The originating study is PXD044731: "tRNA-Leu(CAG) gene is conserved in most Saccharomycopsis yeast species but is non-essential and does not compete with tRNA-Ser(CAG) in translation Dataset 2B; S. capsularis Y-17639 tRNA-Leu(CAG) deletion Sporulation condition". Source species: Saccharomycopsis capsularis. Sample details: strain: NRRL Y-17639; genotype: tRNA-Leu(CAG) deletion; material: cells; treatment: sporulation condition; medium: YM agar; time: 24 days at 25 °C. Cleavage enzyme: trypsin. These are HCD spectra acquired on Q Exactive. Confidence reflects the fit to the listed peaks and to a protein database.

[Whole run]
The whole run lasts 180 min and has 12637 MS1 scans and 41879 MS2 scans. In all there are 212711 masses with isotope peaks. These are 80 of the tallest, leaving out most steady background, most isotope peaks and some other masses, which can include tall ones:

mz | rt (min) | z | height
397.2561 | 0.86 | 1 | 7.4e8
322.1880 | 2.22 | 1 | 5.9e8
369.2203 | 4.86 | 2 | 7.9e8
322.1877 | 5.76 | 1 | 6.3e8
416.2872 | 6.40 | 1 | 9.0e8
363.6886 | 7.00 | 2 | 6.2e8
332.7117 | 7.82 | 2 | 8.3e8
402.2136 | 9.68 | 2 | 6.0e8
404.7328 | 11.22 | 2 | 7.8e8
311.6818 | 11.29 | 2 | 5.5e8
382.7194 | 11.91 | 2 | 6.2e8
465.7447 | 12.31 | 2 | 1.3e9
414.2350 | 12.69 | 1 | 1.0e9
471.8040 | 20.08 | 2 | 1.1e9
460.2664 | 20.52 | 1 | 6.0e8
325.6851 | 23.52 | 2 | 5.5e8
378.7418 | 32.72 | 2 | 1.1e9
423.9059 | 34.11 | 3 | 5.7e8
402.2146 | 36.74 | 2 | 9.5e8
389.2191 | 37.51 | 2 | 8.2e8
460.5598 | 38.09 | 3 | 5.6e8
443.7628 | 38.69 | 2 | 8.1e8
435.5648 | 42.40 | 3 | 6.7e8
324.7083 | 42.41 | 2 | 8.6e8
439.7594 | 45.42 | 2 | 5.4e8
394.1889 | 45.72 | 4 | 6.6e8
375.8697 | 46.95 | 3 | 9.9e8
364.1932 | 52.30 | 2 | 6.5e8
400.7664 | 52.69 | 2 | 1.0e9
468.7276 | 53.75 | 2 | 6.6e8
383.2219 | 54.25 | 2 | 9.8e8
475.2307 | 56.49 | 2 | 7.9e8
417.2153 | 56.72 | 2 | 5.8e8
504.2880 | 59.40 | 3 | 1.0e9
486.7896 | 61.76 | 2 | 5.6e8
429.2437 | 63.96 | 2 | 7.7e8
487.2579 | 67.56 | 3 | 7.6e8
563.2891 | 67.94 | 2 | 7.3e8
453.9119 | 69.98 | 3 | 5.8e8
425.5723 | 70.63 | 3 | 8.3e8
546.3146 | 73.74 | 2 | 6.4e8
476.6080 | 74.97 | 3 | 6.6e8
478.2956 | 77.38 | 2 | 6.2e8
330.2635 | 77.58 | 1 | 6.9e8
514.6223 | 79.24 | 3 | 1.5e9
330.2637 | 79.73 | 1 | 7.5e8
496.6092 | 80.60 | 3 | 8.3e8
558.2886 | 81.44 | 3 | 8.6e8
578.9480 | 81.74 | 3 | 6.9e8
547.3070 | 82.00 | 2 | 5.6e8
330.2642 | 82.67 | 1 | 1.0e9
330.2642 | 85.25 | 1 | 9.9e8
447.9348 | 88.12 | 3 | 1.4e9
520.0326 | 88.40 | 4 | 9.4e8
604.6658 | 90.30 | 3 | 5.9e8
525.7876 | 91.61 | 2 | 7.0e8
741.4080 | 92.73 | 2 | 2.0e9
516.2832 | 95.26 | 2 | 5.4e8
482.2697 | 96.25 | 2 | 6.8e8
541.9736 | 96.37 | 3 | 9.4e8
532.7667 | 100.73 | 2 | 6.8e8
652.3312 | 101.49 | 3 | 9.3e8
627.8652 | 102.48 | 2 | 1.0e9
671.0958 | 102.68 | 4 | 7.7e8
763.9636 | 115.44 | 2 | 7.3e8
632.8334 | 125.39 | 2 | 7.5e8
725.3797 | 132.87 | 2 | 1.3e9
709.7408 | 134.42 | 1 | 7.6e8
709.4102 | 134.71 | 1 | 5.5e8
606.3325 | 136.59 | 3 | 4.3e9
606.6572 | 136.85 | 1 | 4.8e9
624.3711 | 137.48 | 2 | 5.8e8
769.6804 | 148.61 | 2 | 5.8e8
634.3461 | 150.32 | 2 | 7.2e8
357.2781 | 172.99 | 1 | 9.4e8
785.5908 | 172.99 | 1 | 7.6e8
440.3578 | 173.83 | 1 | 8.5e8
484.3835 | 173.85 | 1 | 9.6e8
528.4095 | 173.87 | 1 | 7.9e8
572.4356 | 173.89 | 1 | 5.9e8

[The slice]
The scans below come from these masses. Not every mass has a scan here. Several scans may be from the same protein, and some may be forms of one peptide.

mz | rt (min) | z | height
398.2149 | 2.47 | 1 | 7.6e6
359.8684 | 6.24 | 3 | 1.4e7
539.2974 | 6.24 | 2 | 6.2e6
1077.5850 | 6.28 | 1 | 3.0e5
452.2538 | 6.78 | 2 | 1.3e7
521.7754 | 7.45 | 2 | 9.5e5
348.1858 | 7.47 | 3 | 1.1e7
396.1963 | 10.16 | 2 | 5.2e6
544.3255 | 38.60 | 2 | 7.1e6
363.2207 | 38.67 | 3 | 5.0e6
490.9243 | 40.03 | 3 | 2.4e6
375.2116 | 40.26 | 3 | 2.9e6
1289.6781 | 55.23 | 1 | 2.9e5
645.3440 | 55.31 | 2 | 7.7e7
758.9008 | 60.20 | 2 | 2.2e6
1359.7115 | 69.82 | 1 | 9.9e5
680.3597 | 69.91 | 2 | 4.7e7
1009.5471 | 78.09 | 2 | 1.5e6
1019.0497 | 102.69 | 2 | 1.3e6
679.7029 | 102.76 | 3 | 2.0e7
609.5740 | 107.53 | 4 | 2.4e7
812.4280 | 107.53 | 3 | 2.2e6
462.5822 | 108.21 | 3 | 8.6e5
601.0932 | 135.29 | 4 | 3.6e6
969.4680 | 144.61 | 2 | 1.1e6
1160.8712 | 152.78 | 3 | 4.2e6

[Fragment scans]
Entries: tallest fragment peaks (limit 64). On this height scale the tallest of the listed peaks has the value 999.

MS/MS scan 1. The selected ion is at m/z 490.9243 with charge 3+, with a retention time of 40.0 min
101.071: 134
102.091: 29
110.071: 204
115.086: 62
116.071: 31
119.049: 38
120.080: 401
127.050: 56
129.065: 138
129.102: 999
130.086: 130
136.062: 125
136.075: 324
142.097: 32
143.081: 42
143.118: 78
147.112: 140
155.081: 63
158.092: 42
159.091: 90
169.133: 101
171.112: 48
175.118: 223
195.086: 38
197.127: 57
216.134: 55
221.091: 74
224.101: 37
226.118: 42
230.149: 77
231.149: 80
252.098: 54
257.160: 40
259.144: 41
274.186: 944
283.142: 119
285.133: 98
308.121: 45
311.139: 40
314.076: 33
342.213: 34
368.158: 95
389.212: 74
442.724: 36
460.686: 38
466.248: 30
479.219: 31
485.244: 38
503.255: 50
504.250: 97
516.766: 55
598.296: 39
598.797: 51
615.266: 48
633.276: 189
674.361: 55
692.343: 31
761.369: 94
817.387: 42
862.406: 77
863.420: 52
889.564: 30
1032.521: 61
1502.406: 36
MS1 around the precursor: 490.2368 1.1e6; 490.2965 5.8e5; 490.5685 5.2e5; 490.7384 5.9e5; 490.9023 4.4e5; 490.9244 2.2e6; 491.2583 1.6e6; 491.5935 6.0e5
Likeliest peptide: no confident match

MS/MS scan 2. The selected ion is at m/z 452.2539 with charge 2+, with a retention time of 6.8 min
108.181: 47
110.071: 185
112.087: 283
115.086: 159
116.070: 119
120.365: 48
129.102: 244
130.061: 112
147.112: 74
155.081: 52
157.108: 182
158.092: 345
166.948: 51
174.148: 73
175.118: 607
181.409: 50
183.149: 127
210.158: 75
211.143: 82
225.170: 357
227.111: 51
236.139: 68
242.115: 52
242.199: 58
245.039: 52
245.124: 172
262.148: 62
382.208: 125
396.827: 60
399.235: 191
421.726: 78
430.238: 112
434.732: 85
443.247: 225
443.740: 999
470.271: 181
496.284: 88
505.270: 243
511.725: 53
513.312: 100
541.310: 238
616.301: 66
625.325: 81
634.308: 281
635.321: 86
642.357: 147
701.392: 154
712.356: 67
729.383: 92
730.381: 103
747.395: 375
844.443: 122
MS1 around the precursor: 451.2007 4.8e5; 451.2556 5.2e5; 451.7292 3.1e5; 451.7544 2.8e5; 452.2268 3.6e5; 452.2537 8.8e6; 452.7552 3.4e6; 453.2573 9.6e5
Likeliest peptide: RLEAATSR (0.99)
Protein: Adenylyl cyclase-associated protein (DASC09_021030, A0AAV5QJ28, Saccharomycopsis crataegensis)
Peak annotations: 112.087 is imm(R-NH3), 157.108 is y(1)-H2O, 158.092 is y(1)-NH3, 175.118 is y(1), 242.199 is a(2), 245.124 is y(2)-NH3, 262.148 is y(2), 382.208 is b(3)-NH3, 399.235 is b(3), 443.247 is p-H2O²⁺, 443.740 is p-NH3²⁺, 470.271 is b(4), 505.270 is y(5), 513.312 is a(5), 541.310 is b(5), 616.301 is y(6)-H2O, 625.325 is b(6)-NH3, 634.308 is y(6), 642.357 is b(6), 701.392 is a(7), 712.356 is b(7)-NH3, 729.383 is b(7), 730.381 is y(7)-NH3, 747.395 is y(7)

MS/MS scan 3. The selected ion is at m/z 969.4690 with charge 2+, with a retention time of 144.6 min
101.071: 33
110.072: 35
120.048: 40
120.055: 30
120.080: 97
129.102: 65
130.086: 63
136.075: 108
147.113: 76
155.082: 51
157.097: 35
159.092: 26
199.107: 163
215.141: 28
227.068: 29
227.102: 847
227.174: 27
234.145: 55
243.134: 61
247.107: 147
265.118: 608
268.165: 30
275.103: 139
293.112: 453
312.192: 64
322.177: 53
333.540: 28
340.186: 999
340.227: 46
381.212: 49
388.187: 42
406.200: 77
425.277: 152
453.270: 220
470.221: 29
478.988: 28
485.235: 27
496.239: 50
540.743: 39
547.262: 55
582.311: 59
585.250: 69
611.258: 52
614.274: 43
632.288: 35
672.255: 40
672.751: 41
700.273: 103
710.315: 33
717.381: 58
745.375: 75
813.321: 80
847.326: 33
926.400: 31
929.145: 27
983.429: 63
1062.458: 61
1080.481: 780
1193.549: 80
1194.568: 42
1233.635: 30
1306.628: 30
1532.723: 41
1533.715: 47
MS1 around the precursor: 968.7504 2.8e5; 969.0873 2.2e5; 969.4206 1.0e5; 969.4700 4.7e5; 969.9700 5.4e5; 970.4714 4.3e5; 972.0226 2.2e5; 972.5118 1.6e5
Likeliest peptide: no peptide assigned

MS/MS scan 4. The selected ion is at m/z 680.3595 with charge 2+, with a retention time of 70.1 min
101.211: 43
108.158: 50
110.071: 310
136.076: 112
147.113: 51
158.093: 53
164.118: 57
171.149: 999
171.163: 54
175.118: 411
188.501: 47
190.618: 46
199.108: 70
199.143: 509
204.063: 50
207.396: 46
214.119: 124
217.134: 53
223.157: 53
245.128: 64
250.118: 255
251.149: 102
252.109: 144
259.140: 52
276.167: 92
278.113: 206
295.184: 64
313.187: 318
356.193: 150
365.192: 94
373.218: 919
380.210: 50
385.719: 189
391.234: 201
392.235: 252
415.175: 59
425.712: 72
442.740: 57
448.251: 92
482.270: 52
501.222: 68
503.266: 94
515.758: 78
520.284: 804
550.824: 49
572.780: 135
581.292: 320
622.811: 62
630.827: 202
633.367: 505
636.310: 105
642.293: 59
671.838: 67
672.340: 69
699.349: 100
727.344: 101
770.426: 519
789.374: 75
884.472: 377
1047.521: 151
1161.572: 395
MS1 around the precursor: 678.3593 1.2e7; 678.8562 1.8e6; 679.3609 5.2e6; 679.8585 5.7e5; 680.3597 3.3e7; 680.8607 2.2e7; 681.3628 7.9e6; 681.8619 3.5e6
Likeliest peptide: VVNYNHLFPTR (0.99)
Protein: Ribosomal 60S subunit protein L27A (DASC09_023840, A0AAV5QKB6, Saccharomycopsis crataegensis)
Peak annotations: 110.071 is imm(H), 136.076 is imm(Y), 158.093 is y(1)-NH3, 171.149 is a(2), 175.118 is y(1), 199.108 is int. PT, 199.143 is b(2), 214.119 is int. VN, 217.134 is int. FP-CO, 223.157 is int. HL-CO, 245.128 is int. FP, 250.118 is int. NY-CO, 251.149 is int. HL, 252.109 is int. NH, 259.140 is y(2)-NH3, 276.167 is y(2), 278.113 is int. NY, 313.187 is b(3), 356.193 is y(3)-NH3, 365.192 is int. NHL, 373.218 is y(3), 385.719 is y(6)²⁺, 442.740 is y(7)²⁺, 503.266 is y(4)-NH3, 515.758 is y(8)-NH3²⁺, 520.284 is y(4), 572.780 is y(9)-NH3²⁺, 581.292 is y(9)²⁺, 630.827 is y(10)²⁺, 633.367 is y(5), 671.838 is p-NH3²⁺, 672.340 is p-NH3²⁺ M+1, 727.344 is b(6), 770.426 is y(6), 884.472 is y(7), 1047.521 is y(8), 1161.572 is y(9)

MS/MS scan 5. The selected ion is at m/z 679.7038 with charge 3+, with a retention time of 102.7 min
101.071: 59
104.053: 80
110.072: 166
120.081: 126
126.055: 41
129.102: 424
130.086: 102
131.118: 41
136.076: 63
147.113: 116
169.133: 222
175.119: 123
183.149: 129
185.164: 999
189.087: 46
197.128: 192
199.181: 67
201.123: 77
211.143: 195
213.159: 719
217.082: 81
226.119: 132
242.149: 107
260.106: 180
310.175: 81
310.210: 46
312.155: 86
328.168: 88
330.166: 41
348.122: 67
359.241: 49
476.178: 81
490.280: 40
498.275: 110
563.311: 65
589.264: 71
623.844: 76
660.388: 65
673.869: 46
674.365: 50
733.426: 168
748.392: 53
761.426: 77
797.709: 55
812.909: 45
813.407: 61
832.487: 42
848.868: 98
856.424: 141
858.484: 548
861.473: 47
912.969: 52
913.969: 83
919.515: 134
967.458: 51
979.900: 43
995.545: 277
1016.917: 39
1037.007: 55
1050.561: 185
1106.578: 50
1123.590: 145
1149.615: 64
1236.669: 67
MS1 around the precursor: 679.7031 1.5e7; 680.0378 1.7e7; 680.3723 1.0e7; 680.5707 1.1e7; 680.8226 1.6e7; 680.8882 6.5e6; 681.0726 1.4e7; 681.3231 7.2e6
Likeliest peptide: VLLSEMQIQHPTAVMIAR (0.99)
Protein: T-complex protein 1 subunit zeta (DASC09_010120, A0AAV5QG01, Saccharomycopsis crataegensis)
Peak annotations: 101.071 is imm(Q), 104.053 is imm(M), 110.072 is imm(H), 175.119 is y(1), 185.164 is a(2), 189.087 is int. SE-CO, 201.123 is int. LS, 213.159 is b(2), 217.082 is int. SE, 242.149 is int. QI, 260.106 is int. MQ, 312.155 is int. LSE-H2O, 330.166 is int. LSE, 348.122 is int. SEM, 359.241 is y(3), 476.178 is int. SEMQ, 490.280 is y(4), 498.275 is y(9)²⁺, 660.388 is y(6), 673.869 is y(12)-H2O²⁺, 674.365 is y(12)-NH3²⁺, 748.392 is y(13)²⁺, 761.426 is y(7), 812.909 is y(14)²⁺, 813.407 is y(14)²⁺ M+1, 856.424 is y(15)²⁺, 858.484 is y(8), 912.969 is y(16)²⁺, 995.545 is y(9), 1106.578 is y(10)-NH3, 1123.590 is y(10), 1236.669 is y(11)

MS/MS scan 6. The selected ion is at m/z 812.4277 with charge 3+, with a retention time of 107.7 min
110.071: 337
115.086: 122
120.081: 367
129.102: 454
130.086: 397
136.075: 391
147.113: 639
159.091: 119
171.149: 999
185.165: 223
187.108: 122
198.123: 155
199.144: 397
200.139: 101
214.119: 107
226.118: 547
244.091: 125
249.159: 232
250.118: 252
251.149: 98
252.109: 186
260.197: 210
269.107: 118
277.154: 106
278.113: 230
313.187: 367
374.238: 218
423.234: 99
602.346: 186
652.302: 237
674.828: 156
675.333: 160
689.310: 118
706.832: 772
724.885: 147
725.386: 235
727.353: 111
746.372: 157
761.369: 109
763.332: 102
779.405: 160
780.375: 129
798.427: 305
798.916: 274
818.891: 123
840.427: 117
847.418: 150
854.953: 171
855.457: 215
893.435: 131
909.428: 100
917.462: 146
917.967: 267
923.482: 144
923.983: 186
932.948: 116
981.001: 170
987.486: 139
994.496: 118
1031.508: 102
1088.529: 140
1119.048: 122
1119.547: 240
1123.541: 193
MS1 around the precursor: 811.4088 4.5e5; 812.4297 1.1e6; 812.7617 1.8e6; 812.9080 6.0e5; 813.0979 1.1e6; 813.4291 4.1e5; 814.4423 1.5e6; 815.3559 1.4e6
Relative to scan 4, the neutral mass is about 1075.56 Da heavier. Shared peaks include that scan's b(2), b(3) and b(6). Moved by the same mass, divided by the ion's charge: scan 4's y(6)²⁺ to 923.482 (y(15)²⁺ here), y(9)²⁺ to 1119.048 (y(18)²⁺ here).
Likeliest peptide: VVNYNHLFPTRYTLDVENIK (0.99)
Protein: Ribosomal 60S subunit protein L27A (DASC09_023840, A0AAV5QKB6, Saccharomycopsis crataegensis)
Peak annotations: 110.071 is imm(H), 120.081 is imm(F), 129.102 is y(1)-H2O, 130.086 is y(1)-NH3, 136.075 is imm(Y), 147.113 is y(1), 171.149 is a(2), 199.144 is b(2), 214.119 is int. VN, 244.091 is int. EN, 250.118 is int. NY-CO, 251.149 is int. HL, 252.109 is int. NH, 260.197 is y(2), 278.113 is int. NY, 313.187 is b(3), 374.238 is y(3), 602.346 is y(5), 724.885 is y(12)²⁺, 725.386 is y(12)²⁺ M+1, 727.353 is b(6), 779.405 is y(19)³⁺, 798.427 is y(13)²⁺, 840.427 is b(7), 854.953 is y(14)²⁺, 855.457 is y(14)²⁺ M+1, 917.462 is b(15)²⁺, 917.967 is b(15)²⁺ M+1, 923.482 is y(15)²⁺, 923.983 is y(15)²⁺ M+1, 987.486 is b(8), 1031.508 is b(17)²⁺, 1088.529 is b(18)²⁺, 1119.048 is y(18)²⁺, 1119.547 is y(18)²⁺ M+1

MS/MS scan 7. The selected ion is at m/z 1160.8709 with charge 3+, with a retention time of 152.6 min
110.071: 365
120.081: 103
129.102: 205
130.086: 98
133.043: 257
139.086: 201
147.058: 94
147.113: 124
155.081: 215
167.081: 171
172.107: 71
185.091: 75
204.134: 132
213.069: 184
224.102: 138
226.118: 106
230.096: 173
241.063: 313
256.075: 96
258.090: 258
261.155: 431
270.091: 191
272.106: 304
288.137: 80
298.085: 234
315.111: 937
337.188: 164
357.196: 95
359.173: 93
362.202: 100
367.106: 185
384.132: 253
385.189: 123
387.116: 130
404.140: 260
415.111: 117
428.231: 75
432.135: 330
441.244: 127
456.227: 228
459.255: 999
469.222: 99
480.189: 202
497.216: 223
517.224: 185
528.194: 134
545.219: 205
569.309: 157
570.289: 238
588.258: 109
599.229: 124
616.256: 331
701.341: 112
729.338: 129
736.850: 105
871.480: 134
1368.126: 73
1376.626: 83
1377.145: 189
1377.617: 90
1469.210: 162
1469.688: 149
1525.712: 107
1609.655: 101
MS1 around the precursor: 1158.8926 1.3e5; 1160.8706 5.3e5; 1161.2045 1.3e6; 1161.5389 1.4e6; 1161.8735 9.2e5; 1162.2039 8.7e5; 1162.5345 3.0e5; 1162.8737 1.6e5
Likeliest peptide: unknown

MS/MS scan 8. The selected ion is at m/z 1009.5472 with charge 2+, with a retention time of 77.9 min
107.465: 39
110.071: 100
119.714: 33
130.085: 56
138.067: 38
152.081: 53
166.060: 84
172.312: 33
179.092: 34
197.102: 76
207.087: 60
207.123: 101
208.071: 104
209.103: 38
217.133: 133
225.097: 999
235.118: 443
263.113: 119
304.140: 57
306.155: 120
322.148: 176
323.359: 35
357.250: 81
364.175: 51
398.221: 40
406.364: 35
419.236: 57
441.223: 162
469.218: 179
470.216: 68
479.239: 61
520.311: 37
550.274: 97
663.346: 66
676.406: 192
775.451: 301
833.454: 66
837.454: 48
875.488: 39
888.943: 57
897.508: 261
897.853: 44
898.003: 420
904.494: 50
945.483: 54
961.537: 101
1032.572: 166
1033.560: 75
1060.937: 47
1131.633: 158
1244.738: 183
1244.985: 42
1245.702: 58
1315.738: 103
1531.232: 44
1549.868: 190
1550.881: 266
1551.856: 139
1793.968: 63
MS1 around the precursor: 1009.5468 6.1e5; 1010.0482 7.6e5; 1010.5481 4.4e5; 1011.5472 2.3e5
Likeliest peptide: no reliable match

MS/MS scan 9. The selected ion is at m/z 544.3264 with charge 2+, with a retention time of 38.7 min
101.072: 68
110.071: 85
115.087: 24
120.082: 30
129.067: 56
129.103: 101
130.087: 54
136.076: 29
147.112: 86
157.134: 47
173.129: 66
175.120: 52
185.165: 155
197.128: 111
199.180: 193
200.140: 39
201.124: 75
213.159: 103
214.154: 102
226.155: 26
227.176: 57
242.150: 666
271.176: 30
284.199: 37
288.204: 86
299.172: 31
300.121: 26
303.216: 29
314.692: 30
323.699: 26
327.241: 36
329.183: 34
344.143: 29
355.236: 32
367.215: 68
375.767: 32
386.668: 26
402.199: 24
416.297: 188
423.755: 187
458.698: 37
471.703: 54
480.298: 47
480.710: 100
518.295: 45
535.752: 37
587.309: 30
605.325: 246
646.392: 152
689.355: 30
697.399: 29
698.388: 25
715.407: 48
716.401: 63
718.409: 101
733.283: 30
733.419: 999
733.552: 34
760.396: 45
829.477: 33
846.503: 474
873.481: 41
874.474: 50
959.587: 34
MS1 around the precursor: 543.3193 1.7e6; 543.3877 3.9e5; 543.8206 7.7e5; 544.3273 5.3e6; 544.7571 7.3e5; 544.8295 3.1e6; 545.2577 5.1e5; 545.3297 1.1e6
Likeliest peptide: GAIISTELRK (0.99)
Protein: Eukaryotic translation initiation factor 3 subunit D (DASC09_011560, A0AAV5QGI7, Saccharomycopsis crataegensis)
Peak annotations: 101.072 is a(2), 129.067 is b(2), 129.103 is y(1)-H2O, 130.087 is y(1)-NH3, 147.112 is y(1), 173.129 is int. IS-CO, 199.180 is int. II-CO, 201.124 is int. IS, 214.154 is a(3), 227.176 is int. II, 242.150 is b(3), 303.216 is y(2), 314.692 is y(5)-H2O²⁺, 323.699 is y(5)²⁺, 327.241 is a(4), 355.236 is b(4), 367.215 is y(6)²⁺, 416.297 is y(3), 423.755 is y(7)²⁺, 480.298 is y(8)²⁺, 646.392 is y(5), 715.407 is y(6)-H2O, 716.401 is y(6)-NH3, 733.419 is y(6), 829.477 is y(7)-NH3, 846.503 is y(7), 959.587 is y(8)

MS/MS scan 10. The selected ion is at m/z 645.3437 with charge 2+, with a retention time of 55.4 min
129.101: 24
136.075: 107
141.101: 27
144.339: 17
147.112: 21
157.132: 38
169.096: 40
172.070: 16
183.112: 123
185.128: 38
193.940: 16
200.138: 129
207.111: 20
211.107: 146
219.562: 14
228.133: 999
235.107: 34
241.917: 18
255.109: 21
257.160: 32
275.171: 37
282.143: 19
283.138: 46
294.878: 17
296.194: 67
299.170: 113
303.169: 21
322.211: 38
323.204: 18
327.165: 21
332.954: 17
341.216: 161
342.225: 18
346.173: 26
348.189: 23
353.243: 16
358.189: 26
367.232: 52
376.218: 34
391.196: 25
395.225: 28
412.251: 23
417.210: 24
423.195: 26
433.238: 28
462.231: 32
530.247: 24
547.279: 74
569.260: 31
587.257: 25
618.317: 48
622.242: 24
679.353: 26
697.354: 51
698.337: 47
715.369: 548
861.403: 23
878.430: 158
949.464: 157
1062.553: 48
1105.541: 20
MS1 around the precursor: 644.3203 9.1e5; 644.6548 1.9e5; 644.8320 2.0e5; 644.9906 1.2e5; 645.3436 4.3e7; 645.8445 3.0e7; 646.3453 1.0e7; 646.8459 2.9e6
Likeliest peptide: LNIAYPANGTQK (0.99)
Protein: 40S ribosomal protein S6 (DASC09_037600, A0AAV5QPE7, Saccharomycopsis crataegensis)
Peak annotations: 129.101 is y(1)-H2O, 136.075 is imm(Y), 141.101 is int. PA-CO, 147.112 is y(1), 157.132 is int. IA-CO, 169.096 is int. PA, 172.070 is int. NG, 185.128 is int. IA, 200.138 is a(2), 207.111 is int. AY-CO, 211.107 is b(2)-NH3, 228.133 is b(2), 235.107 is int. AY, 257.160 is y(2)-H2O, 275.171 is y(2), 283.138 is int. PAN, 299.170 is int. NIA, 323.204 is b(3)-H2O, 341.216 is b(3), 348.189 is int. IAY, 358.189 is y(7)²⁺, 376.218 is y(3), 395.225 is b(4)-NH3, 412.251 is b(4), 433.238 is y(4), 462.231 is int. NIAY, 547.279 is y(5), 569.260 is int. PANGTQ, 618.317 is y(6), 697.354 is y(7)-H2O, 698.337 is y(7)-NH3, 715.369 is y(7), 861.403 is y(8)-NH3, 878.430 is y(8), 949.464 is y(9), 1062.553 is y(10)

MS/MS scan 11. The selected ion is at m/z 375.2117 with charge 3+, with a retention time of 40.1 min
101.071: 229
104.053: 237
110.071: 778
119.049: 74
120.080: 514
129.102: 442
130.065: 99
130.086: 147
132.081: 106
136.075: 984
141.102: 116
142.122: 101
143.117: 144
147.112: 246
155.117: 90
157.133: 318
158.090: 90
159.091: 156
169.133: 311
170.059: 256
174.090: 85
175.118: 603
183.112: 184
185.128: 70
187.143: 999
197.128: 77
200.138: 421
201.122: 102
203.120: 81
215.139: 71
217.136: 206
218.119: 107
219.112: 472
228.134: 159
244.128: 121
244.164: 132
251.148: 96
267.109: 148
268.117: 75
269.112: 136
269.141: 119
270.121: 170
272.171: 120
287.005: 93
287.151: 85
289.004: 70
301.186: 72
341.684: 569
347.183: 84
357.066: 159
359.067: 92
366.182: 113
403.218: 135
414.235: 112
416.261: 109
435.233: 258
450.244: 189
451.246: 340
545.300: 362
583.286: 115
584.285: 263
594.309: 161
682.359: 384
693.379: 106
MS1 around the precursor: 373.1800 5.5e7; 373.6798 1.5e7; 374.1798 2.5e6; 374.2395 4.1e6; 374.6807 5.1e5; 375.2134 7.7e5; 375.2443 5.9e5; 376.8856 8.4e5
Likeliest peptide: STIGHSVLGPR (0.80)
Protein: Nuclear pore protein (DASC09_005820, A0AAV5QF58, Saccharomycopsis crataegensis), if the peptide is right
Peak annotations: 110.071 is imm(H), 158.090 is y(1)-NH3, 175.118 is y(1), 272.171 is y(2), 341.684 is b(7)²⁺, 403.218 is y(8)-NH3²⁺, 583.286 is b(6), 682.359 is b(7)

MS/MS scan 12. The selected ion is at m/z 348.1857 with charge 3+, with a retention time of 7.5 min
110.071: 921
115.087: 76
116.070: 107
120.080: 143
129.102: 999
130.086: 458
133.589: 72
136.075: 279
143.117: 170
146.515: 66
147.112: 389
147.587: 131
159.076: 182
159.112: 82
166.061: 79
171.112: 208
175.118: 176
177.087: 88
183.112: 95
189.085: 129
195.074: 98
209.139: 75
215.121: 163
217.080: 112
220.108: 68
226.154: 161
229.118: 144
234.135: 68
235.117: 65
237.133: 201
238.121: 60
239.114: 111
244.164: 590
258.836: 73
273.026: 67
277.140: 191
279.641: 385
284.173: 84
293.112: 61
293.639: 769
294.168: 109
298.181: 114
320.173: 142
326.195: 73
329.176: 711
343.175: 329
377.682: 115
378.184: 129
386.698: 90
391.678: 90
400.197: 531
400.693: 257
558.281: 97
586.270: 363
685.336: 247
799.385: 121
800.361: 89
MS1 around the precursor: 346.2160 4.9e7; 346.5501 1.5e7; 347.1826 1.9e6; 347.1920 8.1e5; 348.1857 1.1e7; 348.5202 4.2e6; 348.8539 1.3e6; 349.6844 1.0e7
Likeliest peptide: HRYEVNPK (0.99)
Protein: CTP synthase (DASC09_051670, A0AAV5QSI7, Saccharomycopsis crataegensis)
Peak annotations: 110.071 is imm(H), 129.102 is y(1)-H2O, 130.086 is y(1)-NH3, 136.075 is imm(Y), 147.112 is y(1), 147.587 is b(2)²⁺, 226.154 is y(2)-H2O, 229.118 is b(3)²⁺, 244.164 is y(2), 277.140 is b(2)-NH3, 293.112 is int. YE, 293.639 is b(4)²⁺, 294.168 is b(2), 320.173 is int. RY, 343.175 is b(5)²⁺, 391.678 is b(6)-NH3²⁺, 400.197 is b(6)²⁺, 586.270 is b(4), 685.336 is b(5), 799.385 is b(6)

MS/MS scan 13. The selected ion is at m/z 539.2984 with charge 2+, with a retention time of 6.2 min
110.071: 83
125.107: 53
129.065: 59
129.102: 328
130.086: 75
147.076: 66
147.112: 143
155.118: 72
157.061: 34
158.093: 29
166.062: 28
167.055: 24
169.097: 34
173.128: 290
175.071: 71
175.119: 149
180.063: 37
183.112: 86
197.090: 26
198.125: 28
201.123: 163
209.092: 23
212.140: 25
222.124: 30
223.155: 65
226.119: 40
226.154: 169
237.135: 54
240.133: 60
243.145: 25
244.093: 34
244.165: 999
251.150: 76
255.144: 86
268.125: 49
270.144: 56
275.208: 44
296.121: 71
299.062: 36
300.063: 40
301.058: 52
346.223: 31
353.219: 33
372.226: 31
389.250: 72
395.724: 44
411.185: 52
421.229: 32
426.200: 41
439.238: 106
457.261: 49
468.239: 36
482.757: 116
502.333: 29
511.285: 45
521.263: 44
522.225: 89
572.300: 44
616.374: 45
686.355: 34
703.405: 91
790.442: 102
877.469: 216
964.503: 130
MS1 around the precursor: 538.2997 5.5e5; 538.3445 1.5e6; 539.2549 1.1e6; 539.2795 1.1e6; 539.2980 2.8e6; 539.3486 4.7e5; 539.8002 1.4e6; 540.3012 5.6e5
Likeliest peptide: LSSSSNLNKK (0.99)
Protein: Eukaryotic translation initiation factor 3 subunit D (DASC09_011560, A0AAV5QGI7, Saccharomycopsis crataegensis)
Peak annotations: 129.102 is y(1)-H2O, 130.086 is y(1)-NH3, 147.112 is y(1), 173.128 is a(2), 183.112 is b(2)-H2O, 201.123 is b(2), 270.144 is b(3)-H2O, 275.208 is y(2), 372.226 is y(3)-NH3, 389.250 is y(3), 395.724 is y(7)²⁺, 439.238 is y(8)²⁺, 482.757 is y(9)²⁺, 502.333 is y(4), 616.374 is y(5), 703.405 is y(6), 790.442 is y(7), 877.469 is y(8), 964.503 is y(9)

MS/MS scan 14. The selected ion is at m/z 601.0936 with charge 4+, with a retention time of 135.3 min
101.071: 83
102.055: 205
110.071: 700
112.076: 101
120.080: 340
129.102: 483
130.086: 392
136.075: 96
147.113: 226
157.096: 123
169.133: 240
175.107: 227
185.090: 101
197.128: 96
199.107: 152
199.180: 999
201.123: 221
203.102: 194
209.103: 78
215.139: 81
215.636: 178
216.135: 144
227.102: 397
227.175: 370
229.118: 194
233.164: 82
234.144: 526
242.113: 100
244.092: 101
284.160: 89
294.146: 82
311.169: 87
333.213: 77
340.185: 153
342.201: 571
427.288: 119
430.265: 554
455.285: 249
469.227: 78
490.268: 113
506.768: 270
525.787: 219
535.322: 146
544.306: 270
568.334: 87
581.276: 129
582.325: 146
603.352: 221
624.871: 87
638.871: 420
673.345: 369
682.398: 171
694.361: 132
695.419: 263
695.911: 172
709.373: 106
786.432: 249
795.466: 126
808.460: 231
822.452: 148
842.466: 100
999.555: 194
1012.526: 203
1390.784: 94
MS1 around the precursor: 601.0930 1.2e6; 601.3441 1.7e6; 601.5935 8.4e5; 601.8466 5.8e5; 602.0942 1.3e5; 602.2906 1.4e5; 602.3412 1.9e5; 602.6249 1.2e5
Likeliest peptide: unidentified

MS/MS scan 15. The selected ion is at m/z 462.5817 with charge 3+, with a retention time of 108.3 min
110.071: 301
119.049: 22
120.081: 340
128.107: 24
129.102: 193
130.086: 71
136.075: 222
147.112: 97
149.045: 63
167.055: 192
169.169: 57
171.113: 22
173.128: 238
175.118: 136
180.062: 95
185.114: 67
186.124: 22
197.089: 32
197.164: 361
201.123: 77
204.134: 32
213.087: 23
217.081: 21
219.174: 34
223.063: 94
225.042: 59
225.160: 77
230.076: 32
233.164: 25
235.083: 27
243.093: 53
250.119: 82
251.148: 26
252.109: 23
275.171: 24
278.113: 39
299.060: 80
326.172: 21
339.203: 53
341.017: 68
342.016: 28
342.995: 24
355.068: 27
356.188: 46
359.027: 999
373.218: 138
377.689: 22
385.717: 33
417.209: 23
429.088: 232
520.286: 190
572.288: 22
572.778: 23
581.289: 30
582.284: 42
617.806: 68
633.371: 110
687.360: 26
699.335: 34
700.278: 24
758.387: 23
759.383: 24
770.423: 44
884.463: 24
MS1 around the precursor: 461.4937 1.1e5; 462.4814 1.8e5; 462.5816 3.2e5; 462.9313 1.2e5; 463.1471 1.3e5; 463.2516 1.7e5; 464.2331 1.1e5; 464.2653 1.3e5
Compared with scan 4, this peptide measures about 26.02 Da heavier. Shared peaks include that scan's y(1), y(3), y(4), y(5), y(6), y(6)²⁺, y(7) and y(9)²⁺. Shifted by that mass: that scan's b(2) to 225.160, b(3) to 339.203.
Likeliest peptide: (+26.02)-VVNYNHLFPTR (0.85)
Protein: Ribosomal 60S subunit protein L27A (DASC09_023840, A0AAV5QKB6, Saccharomycopsis crataegensis)
Peak annotations: 110.071 is imm(H), 120.081 is imm(F), 136.075 is imm(Y), 175.118 is y(1), 197.164 is a(2), 225.160 is b(2), 339.203 is b(3), 356.188 is y(3)-NH3, 373.218 is y(3), 385.717 is y(6)²⁺, 520.286 is y(4), 572.288 is y(9)-H2O²⁺, 572.778 is y(9)-NH3²⁺, 581.289 is y(9)²⁺, 633.371 is y(5), 770.423 is y(6), 884.463 is y(7)

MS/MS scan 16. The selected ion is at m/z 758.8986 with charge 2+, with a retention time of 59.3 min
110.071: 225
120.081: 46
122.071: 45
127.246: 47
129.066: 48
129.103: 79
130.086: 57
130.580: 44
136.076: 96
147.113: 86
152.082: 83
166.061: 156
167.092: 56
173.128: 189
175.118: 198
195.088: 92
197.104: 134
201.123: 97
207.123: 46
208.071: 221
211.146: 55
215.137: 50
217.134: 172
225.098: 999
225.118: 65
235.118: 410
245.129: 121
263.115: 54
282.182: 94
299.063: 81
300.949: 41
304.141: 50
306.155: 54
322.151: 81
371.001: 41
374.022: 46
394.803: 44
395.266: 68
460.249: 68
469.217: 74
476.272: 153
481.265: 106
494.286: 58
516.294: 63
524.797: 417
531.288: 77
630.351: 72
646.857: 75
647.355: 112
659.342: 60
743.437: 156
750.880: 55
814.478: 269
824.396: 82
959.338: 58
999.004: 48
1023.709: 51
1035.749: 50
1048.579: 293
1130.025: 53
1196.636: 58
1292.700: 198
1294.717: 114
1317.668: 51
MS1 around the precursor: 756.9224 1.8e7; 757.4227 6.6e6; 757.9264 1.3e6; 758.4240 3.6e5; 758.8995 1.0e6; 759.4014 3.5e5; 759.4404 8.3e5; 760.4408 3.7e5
Likeliest peptide: unassigned

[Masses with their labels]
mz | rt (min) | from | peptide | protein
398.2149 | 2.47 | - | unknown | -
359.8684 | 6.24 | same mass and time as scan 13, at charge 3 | LSSSSNLNKK | Eukaryotic translation initiation factor 3 subunit D (A0AAV5QGI7)
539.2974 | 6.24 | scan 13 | LSSSSNLNKK | Eukaryotic translation initiation factor 3 subunit D (A0AAV5QGI7)
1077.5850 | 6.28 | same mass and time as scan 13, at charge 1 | LSSSSNLNKK | Eukaryotic translation initiation factor 3 subunit D (A0AAV5QGI7)
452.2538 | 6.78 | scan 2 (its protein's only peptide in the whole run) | RLEAATSR | Adenylyl cyclase-associated protein (A0AAV5QJ28) (rests on one peptide)
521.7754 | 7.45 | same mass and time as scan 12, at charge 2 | HRYEVNPK | CTP synthase (A0AAV5QSI7)
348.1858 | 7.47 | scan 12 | HRYEVNPK | CTP synthase (A0AAV5QSI7)
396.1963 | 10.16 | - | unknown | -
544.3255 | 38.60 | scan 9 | GAIISTELRK | Eukaryotic translation initiation factor 3 subunit D (A0AAV5QGI7)
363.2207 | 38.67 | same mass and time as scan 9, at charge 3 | GAIISTELRK | Eukaryotic translation initiation factor 3 subunit D (A0AAV5QGI7)
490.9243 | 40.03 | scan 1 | unknown | -
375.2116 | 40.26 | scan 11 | STIGHSVLGPR (uncertain) | Nuclear pore protein (A0AAV5QF58), if the peptide is right
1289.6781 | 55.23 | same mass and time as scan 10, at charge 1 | LNIAYPANGTQK | 40S ribosomal protein S6 (A0AAV5QPE7)
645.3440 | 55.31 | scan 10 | LNIAYPANGTQK | 40S ribosomal protein S6 (A0AAV5QPE7)
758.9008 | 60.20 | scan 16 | unknown | -
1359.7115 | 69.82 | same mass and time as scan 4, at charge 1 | VVNYNHLFPTR | Ribosomal 60S subunit protein L27A (A0AAV5QKB6)
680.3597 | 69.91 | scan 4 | VVNYNHLFPTR | Ribosomal 60S subunit protein L27A (A0AAV5QKB6)
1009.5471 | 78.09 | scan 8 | unknown | -
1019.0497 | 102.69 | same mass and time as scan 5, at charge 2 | VLLSEMQIQHPTAVMIAR | T-complex protein 1 subunit zeta (A0AAV5QG01)
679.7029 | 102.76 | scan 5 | VLLSEMQIQHPTAVMIAR | T-complex protein 1 subunit zeta (A0AAV5QG01)
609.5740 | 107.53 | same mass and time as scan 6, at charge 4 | VVNYNHLFPTRYTLDVENIK | Ribosomal 60S subunit protein L27A (A0AAV5QKB6)
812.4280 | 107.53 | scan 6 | VVNYNHLFPTRYTLDVENIK | Ribosomal 60S subunit protein L27A (A0AAV5QKB6)
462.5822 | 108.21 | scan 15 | (+26.02)-VVNYNHLFPTR | Ribosomal 60S subunit protein L27A (A0AAV5QKB6)
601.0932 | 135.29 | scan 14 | unknown | -
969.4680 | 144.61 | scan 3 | unknown | -
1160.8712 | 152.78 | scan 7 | unknown | -

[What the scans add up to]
- Scans 4, 6 and 15: 2 peptides of Ribosomal 60S subunit protein L27A (DASC09_023840, A0AAV5QKB6, Saccharomycopsis crataegensis). These scans cover residues 74-93 of its 136 residues.
- Scans 9 and 13: 2 peptides of Eukaryotic translation initiation factor 3 subunit D (DASC09_011560, A0AAV5QGI7, Saccharomycopsis crataegensis). These scans cover residues 236-245 and 480-489 of its 593 residues.